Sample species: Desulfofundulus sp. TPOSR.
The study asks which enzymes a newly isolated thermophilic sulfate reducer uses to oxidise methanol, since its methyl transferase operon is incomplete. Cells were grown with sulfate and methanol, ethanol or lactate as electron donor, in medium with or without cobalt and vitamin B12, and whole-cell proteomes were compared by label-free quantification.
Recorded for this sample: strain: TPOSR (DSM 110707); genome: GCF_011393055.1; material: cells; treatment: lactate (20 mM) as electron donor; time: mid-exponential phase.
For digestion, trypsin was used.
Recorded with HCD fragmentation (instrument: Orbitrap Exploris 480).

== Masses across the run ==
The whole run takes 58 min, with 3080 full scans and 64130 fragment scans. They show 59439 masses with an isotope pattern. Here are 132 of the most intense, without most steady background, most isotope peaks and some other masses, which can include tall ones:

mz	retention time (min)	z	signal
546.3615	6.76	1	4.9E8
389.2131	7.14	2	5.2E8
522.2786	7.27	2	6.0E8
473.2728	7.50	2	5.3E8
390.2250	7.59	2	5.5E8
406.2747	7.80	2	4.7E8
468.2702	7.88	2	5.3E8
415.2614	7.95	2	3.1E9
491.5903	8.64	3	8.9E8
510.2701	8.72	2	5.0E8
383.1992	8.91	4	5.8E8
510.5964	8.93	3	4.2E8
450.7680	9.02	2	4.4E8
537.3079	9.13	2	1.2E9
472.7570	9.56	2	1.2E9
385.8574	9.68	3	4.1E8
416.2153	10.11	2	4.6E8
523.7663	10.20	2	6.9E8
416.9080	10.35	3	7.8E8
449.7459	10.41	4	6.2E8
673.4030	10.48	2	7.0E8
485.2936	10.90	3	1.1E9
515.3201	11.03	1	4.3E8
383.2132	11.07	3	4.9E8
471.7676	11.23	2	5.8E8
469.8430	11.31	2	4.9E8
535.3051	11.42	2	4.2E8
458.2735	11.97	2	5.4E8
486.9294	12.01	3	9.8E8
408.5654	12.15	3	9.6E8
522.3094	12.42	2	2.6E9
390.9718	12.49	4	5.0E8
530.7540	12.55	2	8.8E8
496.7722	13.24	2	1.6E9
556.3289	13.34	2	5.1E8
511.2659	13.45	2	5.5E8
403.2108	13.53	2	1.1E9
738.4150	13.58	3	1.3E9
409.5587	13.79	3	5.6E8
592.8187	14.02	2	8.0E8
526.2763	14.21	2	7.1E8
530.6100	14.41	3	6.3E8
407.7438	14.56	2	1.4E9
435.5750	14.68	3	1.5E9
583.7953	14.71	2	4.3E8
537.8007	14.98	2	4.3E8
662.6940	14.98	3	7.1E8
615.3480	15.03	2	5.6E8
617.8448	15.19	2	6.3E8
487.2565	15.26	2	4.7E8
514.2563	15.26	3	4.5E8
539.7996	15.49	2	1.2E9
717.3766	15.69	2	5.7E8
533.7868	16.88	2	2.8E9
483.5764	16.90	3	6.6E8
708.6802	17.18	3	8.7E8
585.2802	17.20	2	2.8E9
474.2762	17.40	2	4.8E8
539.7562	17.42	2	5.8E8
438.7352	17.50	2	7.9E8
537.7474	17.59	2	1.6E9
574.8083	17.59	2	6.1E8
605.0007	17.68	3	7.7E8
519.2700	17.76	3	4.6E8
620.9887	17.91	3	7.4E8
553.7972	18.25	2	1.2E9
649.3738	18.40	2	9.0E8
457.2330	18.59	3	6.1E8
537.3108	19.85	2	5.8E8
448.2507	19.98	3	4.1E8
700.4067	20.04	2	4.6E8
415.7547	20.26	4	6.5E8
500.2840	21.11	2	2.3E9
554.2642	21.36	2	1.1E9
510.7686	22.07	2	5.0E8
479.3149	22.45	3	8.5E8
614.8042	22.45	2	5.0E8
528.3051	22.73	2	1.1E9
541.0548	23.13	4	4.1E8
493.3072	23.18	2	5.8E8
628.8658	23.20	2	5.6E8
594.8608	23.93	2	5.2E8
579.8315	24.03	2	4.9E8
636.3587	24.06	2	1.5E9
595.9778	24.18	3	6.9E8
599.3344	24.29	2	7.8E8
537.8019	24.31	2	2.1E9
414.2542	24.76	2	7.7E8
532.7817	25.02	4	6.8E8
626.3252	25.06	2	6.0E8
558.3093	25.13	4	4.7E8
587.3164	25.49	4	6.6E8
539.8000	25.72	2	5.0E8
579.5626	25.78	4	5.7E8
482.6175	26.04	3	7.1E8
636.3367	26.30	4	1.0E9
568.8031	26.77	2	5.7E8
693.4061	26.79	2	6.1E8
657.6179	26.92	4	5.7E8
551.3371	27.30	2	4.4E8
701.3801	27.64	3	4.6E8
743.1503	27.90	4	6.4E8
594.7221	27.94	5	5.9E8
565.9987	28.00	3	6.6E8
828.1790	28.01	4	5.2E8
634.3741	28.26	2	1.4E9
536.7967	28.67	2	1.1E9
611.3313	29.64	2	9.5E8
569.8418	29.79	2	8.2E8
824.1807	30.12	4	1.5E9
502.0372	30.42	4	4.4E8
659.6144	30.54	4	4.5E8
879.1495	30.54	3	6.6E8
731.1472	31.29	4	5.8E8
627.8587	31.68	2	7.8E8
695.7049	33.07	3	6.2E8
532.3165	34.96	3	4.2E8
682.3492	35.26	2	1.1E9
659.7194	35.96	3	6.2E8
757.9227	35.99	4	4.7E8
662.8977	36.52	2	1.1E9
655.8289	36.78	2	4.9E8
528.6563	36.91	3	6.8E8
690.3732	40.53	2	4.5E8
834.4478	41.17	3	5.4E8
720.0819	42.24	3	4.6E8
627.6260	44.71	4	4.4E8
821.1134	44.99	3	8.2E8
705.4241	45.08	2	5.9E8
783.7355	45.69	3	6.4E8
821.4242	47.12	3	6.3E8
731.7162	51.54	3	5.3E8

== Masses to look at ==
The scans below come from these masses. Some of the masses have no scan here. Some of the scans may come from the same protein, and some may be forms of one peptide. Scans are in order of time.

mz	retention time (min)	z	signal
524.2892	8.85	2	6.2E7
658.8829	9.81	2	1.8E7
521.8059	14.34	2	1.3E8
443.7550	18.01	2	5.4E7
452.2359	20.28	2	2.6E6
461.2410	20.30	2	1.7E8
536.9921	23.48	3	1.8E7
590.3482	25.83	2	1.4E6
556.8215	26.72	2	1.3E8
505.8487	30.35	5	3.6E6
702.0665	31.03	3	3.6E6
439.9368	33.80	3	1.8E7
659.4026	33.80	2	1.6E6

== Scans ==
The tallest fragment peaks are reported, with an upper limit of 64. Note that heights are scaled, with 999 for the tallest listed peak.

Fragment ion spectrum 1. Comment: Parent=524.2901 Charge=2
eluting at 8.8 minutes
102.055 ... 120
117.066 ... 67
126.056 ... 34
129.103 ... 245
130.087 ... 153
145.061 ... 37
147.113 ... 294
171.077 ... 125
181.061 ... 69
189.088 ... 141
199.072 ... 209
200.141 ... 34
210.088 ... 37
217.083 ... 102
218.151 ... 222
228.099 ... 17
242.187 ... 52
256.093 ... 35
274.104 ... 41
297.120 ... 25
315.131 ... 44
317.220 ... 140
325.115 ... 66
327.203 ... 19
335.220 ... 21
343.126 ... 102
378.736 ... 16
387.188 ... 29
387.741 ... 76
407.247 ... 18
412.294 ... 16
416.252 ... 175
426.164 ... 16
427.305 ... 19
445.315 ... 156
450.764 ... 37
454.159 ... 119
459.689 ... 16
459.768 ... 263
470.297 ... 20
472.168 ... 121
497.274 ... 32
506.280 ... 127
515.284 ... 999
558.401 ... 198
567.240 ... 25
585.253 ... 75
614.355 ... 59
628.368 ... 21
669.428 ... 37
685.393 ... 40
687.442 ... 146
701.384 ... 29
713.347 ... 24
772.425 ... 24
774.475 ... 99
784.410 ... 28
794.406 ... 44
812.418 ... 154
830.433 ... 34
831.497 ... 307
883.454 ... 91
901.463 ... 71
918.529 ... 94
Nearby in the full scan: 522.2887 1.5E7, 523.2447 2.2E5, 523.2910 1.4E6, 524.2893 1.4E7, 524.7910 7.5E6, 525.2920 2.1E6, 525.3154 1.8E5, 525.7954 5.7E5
Assigned peaks:
147.11,y1 +K
218.15,y2 +A
317.22,y3 +V
445.32,y4 +K
558.40,y5 +L
687.44,y6 +E
774.48,y7 +S
387.74,y7++
831.50,y8 +G
416.25,y8++
918.53,y9 +S
459.77,y9++
217.08,b2 +ES
274.10,b3 +G
830.43,b8
901.46,b9 +A
129.10,y1-H2O
130.09,y1-NH3
200.14,y2-H2O
427.31,y4-H2O
669.43,y6-H2O
335.22,y6-H2O++
378.74,y7-H2O++
407.25,y8-H2O++
450.76,y9-H2O++
199.07,b2-H2O
256.09,b3-H2O
343.13,b4-H2O
472.17,b5-H2O
585.25,b6-H2O
713.35,b7-H2O
812.42,b8-H2O
883.45,b9-H2O
102.06,a1
189.09,a2
515.28,prec-H2O++
117.07,internal SG-CO
145.06,internal SG
242.19,internal LK
387.19,internal GSEL
412.29,internal LKVA
470.30,internal ELKV
Call: ESGSELKVAK [0.99]

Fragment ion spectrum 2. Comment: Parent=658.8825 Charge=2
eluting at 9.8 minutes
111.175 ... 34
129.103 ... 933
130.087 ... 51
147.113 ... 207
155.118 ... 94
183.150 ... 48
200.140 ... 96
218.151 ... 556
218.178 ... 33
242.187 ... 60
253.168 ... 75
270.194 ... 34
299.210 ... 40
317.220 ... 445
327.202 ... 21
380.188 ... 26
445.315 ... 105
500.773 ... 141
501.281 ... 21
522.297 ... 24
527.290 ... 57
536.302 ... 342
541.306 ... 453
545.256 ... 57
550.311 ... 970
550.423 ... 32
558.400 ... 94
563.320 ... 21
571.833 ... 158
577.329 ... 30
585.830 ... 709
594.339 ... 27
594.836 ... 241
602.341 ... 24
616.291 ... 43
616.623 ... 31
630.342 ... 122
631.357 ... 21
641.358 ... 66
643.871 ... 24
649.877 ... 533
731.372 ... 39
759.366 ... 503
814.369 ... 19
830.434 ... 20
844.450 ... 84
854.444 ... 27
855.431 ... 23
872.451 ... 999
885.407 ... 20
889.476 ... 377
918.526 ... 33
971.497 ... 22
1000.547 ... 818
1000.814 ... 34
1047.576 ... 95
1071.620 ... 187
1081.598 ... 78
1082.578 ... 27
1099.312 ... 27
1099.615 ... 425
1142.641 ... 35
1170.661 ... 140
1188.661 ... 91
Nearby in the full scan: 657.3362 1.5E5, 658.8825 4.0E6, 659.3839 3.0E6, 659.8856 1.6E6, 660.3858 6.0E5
Compared with scan 1, this peptide measures about 269.18 Da heavier. The peaks in common include that scan's y1, y2, y3, y4, y5 and y9. Moved by the same mass: that scan's b8 to 1099.62 (b10 here), b9 to 1170.66 (b11 here).
Assigned peaks:
147.11,y1 +K
218.15,y2 +A
317.22,y3 +V
445.32,y4 +K
558.40,y5 +L
918.53,y9
1047.58,y10 +E
602.34,y11++ +R
270.19,b2 +LR
759.37,b7
380.19,b7++
872.45,b8 +L
1000.55,b9 +K
500.77,b9++
1099.62,b10 +V
550.31,b10++
1170.66,b11 +A
585.83,b11++
129.10,y1-H2O
130.09,y1-NH3
200.14,y2-H2O
299.21,y3-H2O
253.17,b2-NH3
854.44,b8-H2O
855.43,b8-NH3
1081.60,b10-H2O
541.31,b10-H2O++
731.37,a7
844.45,a8
1071.62,a10
649.88,prec-H2O++
242.19,internal LK
Call: LRESGSELKVAK [0.99]

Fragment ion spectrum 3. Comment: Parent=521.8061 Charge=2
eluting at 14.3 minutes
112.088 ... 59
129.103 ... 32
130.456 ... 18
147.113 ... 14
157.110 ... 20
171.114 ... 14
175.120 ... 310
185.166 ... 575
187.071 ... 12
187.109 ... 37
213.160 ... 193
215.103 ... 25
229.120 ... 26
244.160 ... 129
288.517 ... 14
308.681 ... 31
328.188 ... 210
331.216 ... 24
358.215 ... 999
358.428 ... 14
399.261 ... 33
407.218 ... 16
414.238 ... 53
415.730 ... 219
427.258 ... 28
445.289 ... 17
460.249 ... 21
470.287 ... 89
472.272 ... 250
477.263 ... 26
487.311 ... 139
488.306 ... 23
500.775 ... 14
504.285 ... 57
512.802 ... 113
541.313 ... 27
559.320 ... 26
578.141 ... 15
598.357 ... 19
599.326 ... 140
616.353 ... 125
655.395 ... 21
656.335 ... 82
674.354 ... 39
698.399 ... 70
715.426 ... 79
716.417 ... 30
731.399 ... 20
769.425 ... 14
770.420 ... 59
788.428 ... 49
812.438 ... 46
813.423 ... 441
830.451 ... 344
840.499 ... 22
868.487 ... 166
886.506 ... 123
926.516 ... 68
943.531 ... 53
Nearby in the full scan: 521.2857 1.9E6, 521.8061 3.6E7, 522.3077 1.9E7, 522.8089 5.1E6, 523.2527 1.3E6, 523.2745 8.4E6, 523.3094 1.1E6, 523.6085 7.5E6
Assigned peaks:
175.12,y1 +R
487.31,y4 +GVR
244.16,y4++
616.35,y5 +E
308.68,y5++
715.43,y6 +V
358.22,y6++
830.45,y7 +D
415.73,y7++
943.53,y8 +I
472.27,y8++
213.16,b2 +VI
328.19,b3 +D
427.26,b4 +V
868.49,b8
157.11,y1-H2O
470.29,y4-NH3
599.33,y5-NH3
698.40,y6-NH3
812.44,y7-H2O
813.42,y7-NH3
407.22,y7-NH3++
926.52,y8-NH3
185.17,a2
399.26,a4
840.50,a8
512.80,prec-H2O++
187.07,internal EG
187.11,internal DV-CO
215.10,internal DV
229.12,internal ID
112.09,immonium R-NH3
Call: VIDVEGVRR [0.99]

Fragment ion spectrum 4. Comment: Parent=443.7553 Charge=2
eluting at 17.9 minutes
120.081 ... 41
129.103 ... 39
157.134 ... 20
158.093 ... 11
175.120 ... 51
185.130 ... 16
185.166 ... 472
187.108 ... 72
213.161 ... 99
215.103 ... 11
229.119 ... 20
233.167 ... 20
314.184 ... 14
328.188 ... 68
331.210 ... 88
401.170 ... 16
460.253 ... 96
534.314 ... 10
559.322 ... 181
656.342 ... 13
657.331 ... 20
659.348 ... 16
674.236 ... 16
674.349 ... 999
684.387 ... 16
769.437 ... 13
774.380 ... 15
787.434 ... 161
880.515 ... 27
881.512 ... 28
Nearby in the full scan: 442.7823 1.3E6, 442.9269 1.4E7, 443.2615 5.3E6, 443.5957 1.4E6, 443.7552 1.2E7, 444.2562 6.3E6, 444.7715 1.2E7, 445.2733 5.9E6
Relative to scan 3, this peptide measures about 156.10 Da lighter. Recurring here: that scan's b2, b3 and y1. Shifted by that mass: that scan's y4 to 331.21 (y3 here), y5 to 460.25 (y4 here), y6 to 559.32 (y5 here), y7 to 674.35 (y6 here), y8 to 787.43 (y7 here).
Assigned peaks:
175.12,y1 +R
331.21,y3 +GV
460.25,y4 +E
559.32,y5 +V
674.35,y6 +D
787.43,y7 +I
213.16,b2 +VI
328.19,b3 +D
158.09,y1-NH3
314.18,y3-NH3
656.34,y6-H2O
185.17,a2
187.11,internal DV-CO
215.10,internal DV
229.12,internal ID
401.17,internal DVEG
Call: VIDVEGVR [0.99]

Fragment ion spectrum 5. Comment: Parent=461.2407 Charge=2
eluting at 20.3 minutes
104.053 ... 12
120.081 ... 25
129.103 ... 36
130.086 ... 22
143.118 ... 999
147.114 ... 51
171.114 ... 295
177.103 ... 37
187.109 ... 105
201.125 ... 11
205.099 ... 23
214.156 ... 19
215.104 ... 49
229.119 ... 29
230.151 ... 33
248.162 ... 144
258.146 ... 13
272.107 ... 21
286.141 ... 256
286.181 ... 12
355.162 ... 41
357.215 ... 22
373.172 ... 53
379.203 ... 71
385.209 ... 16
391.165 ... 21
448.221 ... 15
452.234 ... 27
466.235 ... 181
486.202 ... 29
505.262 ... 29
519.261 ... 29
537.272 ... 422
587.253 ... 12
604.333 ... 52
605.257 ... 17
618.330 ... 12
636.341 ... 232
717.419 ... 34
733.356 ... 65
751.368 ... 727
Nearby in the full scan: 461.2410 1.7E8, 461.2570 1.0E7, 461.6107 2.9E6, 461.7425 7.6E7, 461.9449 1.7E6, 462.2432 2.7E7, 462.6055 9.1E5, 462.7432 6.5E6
Assigned peaks:
147.11,y1 +K
248.16,y2 +T
379.20,y3 +M
466.24,y4 +S
537.27,y5 +A
636.34,y6 +V
751.37,y7 +D
171.11,b2 +GL
286.14,b3 +D
385.21,b4 +V
129.10,y1-H2O
130.09,y1-NH3
230.15,y2-H2O
448.22,y4-H2O
519.26,y5-H2O
618.33,y6-H2O
733.36,y7-H2O
143.12,a2
258.15,a3
357.22,a4
452.23,prec-H2O++
187.11,internal DV-CO
201.13,internal LD-CO
215.10,internal DV
229.12,internal LD
373.17,internal DVAS
391.17,internal ASMT
104.05,immonium M
Call: GLDVASMTK [0.99]

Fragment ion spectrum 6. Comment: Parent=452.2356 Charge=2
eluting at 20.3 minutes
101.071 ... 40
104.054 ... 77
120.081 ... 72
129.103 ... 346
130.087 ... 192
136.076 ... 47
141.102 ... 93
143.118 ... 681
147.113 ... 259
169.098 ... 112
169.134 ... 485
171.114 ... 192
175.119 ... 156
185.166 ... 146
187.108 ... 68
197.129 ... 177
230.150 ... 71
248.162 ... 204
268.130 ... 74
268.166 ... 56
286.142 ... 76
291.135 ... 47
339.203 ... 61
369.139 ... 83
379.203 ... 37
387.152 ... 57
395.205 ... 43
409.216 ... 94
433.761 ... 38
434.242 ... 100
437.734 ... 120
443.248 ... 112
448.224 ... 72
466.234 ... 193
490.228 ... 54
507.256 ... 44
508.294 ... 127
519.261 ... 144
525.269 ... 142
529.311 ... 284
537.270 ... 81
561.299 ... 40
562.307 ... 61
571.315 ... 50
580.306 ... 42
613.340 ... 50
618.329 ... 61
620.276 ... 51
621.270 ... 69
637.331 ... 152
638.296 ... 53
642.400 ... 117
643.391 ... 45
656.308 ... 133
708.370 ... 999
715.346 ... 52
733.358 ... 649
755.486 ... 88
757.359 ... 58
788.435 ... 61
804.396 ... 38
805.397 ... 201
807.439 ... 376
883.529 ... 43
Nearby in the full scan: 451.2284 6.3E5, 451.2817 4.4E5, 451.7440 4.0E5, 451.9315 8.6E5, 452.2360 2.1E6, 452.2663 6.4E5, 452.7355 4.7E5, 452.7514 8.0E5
Relative to scan 5, the neutral mass is about 18.01 Da lighter. The peaks in common include scan 5's b2, b3, y1, y2 and y3. Shifted by that mass: scan 5's y4 to 448.22, y5 to 519.26, y6 to 618.33, y7 to 733.36.
Assigned peaks:
147.11,y1 +K
248.16,y2 +T
379.20,y3 +M
448.22,y4 +S[-18.0106]
519.26,y5 +A
618.33,y6 +V
733.36,y7 +D
171.11,b2 +GL
286.14,b3 +D
525.27,b6 +VAS[-18.0106]
656.31,b7 +M
757.36,b8 +T
129.10,y1-H2O
130.09,y1-NH3
230.15,y2-H2O
715.35,y7-H2O
268.13,b3-H2O
507.26,b6-H2O
638.30,b7-H2O
143.12,a2
104.05,immonium M
Call: GLDVAS[-18.0106]MTK [0.55]; alternatively GLD[-18.0106]VASMTK [0.15]

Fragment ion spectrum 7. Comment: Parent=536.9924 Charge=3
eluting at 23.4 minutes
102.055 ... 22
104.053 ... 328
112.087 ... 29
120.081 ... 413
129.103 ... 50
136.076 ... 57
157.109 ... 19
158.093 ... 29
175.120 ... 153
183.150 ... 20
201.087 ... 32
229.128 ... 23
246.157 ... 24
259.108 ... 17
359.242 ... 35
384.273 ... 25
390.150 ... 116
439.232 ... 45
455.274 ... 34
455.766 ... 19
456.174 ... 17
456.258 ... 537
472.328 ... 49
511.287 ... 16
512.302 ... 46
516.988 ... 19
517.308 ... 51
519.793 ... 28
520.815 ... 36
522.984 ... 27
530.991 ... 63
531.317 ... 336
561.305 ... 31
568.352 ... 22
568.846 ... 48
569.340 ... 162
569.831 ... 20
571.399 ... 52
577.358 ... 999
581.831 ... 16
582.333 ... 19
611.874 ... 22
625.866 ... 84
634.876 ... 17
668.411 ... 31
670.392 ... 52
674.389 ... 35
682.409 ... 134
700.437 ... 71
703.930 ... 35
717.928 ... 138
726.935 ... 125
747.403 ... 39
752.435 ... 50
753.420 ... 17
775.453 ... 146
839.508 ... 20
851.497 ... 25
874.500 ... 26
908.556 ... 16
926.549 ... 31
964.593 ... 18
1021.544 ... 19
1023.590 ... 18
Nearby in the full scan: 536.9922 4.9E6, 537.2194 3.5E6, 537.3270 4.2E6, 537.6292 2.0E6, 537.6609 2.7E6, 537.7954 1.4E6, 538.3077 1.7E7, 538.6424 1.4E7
Assigned peaks:
175.12,y1 +R
246.16,y2 +A
359.24,y3 +L
472.33,y4 +L
571.40,y5 +V
700.44,y6 +E
520.82,y9++ +PSR
577.36,y10++ +L
634.88,y11++ +D
670.39,y12++ +A
726.94,y13++ +L
456.26,b4
569.34,b5 +L
753.42,b7 +PS
455.27,b8++ +R
519.79,b9++ +E
625.87,b11++ +VL
682.41,b12++ +L
717.93,b13++ +A
157.11,y1-H2O
158.09,y1-NH3
229.13,y2-NH3
839.51,y7-NH3
926.55,y8-NH3
1023.59,y9-NH3
512.30,y9-NH3++
568.35,y10-H2O++
568.85,y10-NH3++
439.23,b4-NH3
1021.54,b9-NH3
530.99,prec-H2O+++
531.32,prec-NH3+++
102.06,immonium E
112.09,immonium R-NH3
Call: RLADLPSREVLLAR [0.99]

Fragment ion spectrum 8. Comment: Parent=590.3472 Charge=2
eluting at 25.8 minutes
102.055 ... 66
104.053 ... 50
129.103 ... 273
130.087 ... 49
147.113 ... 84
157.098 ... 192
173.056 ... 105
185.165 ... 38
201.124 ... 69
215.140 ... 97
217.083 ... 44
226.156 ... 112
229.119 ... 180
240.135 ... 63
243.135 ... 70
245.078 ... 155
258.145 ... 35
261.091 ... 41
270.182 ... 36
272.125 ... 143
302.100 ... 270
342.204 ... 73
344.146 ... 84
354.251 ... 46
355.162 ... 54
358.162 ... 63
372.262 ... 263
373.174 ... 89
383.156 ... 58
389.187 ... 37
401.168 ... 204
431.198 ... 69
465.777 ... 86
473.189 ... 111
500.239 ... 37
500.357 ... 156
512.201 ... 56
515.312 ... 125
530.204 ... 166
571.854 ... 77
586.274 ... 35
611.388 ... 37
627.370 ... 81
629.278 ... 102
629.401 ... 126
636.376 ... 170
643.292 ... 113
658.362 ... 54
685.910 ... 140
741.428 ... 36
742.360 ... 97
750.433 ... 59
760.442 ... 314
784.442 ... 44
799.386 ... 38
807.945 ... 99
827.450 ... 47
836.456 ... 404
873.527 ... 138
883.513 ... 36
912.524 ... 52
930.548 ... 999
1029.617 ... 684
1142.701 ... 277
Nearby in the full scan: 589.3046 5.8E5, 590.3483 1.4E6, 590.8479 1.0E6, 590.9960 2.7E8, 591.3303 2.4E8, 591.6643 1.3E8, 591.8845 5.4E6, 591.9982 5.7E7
Assigned peaks: none made
Call: unidentified

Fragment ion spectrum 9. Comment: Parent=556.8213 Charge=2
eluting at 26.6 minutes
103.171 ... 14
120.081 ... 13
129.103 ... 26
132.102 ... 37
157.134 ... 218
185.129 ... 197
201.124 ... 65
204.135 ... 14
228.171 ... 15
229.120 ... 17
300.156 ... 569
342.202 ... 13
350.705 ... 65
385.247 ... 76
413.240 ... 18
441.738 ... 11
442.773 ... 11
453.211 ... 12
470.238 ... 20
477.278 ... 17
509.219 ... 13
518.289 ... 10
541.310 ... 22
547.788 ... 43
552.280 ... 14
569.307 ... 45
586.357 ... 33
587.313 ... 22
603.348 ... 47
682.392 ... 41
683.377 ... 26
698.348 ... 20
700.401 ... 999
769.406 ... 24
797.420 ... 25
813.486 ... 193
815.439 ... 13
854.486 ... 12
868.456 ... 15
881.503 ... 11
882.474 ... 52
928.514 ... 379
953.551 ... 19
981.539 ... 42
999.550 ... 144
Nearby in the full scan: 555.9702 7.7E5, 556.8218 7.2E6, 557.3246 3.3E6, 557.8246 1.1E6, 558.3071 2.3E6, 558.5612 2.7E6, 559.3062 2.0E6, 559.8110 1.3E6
Assigned peaks:
132.10,y1 +L
603.35,y5
700.40,y6 +P
350.71,y6++
813.49,y7 +L
928.51,y8 +D
999.55,y9 +A
185.13,b2 +LA
300.16,b3 +D
413.24,b4 +L
882.47,b8
441.74,b8++
981.54,b9 +V
342.20,y3-H2O
682.39,y6-H2O
683.38,y6-NH3
157.13,a2
385.25,a4
953.55,a9
201.12,internal DL-CO
229.12,internal DL
470.24,internal PSRE
569.31,internal PSREV
Call: LADLPSREVL [0.99]

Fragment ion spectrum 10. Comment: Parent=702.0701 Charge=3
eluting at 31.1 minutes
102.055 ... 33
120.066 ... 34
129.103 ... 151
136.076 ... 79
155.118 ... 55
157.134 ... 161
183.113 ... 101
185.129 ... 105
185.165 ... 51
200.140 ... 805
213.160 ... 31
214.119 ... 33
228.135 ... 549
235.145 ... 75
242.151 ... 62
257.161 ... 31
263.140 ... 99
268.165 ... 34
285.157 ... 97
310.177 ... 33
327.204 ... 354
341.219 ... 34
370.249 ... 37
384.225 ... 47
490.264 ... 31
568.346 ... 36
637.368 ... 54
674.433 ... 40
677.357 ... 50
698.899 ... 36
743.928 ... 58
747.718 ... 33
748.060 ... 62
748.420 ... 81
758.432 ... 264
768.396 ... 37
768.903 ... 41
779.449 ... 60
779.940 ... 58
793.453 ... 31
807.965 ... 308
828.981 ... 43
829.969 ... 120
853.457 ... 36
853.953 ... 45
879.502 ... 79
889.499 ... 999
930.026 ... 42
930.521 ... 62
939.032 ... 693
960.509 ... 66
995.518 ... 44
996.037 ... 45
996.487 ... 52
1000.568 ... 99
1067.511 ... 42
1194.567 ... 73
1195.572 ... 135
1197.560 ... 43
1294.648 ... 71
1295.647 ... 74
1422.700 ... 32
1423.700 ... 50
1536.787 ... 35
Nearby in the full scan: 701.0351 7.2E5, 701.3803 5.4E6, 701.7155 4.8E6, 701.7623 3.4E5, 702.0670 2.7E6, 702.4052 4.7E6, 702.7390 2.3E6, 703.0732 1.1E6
Assigned peaks:
120.07,y1 +T
637.37,y12++
758.43,y14++ +LE
807.97,y15++ +V
889.50,y16++ +Y
939.03,y17++ +V
228.14,b2 +NL
327.20,b3 +V
490.26,b4 +Y
102.06,y1-H2O
930.03,y17-H2O++
930.52,y17-NH3++
310.18,b3-NH3
200.14,a2
157.13,internal AI-CO
185.13,internal AI
185.17,internal LV-CO
213.16,internal LV
235.15,internal VY-CO
257.16,internal KQ
263.14,internal VY
136.08,immonium Y
Call: NLVYVLEAIRKQKAGEATT [0.90]

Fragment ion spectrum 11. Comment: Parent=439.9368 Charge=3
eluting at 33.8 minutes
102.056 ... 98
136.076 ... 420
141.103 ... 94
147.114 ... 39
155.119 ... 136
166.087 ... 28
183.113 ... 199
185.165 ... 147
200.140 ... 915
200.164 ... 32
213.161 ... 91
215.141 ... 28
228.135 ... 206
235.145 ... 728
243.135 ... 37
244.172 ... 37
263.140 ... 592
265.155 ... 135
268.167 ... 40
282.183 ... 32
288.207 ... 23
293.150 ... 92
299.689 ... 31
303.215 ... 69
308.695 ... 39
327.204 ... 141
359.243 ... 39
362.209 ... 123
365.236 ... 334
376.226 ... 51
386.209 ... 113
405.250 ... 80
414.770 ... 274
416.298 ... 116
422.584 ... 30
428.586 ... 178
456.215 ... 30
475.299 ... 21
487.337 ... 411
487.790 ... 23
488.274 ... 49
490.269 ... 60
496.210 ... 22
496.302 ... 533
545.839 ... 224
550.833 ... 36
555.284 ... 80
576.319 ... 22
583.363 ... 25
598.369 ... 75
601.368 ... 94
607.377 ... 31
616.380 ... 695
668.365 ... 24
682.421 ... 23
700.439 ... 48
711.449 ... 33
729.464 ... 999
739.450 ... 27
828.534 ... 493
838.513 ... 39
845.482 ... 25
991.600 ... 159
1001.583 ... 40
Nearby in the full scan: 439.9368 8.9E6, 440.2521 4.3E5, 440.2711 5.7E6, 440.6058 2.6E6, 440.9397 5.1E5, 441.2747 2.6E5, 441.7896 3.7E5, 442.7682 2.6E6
Against scan 10, this peptide measures about 786.40 Da lighter. Shared peaks include that scan's b2, b3 and b4. Moved by the same mass, divided by the ion's charge: that scan's y12++ to 244.17 (y4++ here), y14++ to 365.24 (y6++ here), y15++ to 414.77 (y7++ here), y16++ to 496.30 (y8++ here), y17++ to 545.84 (y9++ here).
Assigned peaks:
147.11,y1 +K
303.22,y2 +R
416.30,y3 +I
487.34,y4 +A
244.17,y4++
616.38,y5 +E
308.70,y5++
729.46,y6 +L
365.24,y6++
828.53,y7 +V
414.77,y7++
991.60,y8 +Y
496.30,y8++
545.84,y9++ +V
228.14,b2 +NL
327.20,b3 +V
490.27,b4 +Y
598.37,y5-H2O
299.69,y5-H2O++
711.45,y6-H2O
487.79,y8-NH3++
200.14,a2
185.17,internal LV-CO
213.16,internal LV
215.14,internal LE-CO
235.15,internal VY-CO
243.14,internal LE
263.14,internal VY
362.21,internal VYV
376.23,internal LVY
102.06,immonium E
136.08,immonium Y
Call: NLVYVLEAIRK [0.99]

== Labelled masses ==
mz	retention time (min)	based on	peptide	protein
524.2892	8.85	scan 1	ESGSELKVAK	rplJ
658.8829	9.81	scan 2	LRESGSELKVAK	rplJ
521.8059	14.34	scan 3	VIDVEGVRR	rplJ
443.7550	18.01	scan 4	VIDVEGVR	rplJ
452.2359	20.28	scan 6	GLDVAS[-18.0106]MTK (uncertain)	rplJ, if the peptide is right
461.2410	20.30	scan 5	GLDVASMTK	rplJ
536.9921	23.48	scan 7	RLADLPSREVLLAR	rplJ
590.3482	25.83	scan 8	unassigned	-
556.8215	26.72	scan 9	LADLPSREVL	rplJ
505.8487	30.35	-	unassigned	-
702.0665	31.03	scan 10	NLVYVLEAIRKQKAGEATT	rplJ
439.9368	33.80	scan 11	NLVYVLEAIRK	rplJ
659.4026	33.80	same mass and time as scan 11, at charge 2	NLVYVLEAIRK	rplJ

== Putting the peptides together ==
- Scans 1, 2, 3, 4, 5, 7, 9, 10 and 11: 9 peptides of Large ribosomal subunit protein uL10 (rplJ, A0A1M6LZF4, Desulfofundulus thermosubterraneus). These scans cover residues 31-39, 44-55, 116-137 and 159-177 of its 177 residues. Scan 6 may belong here too.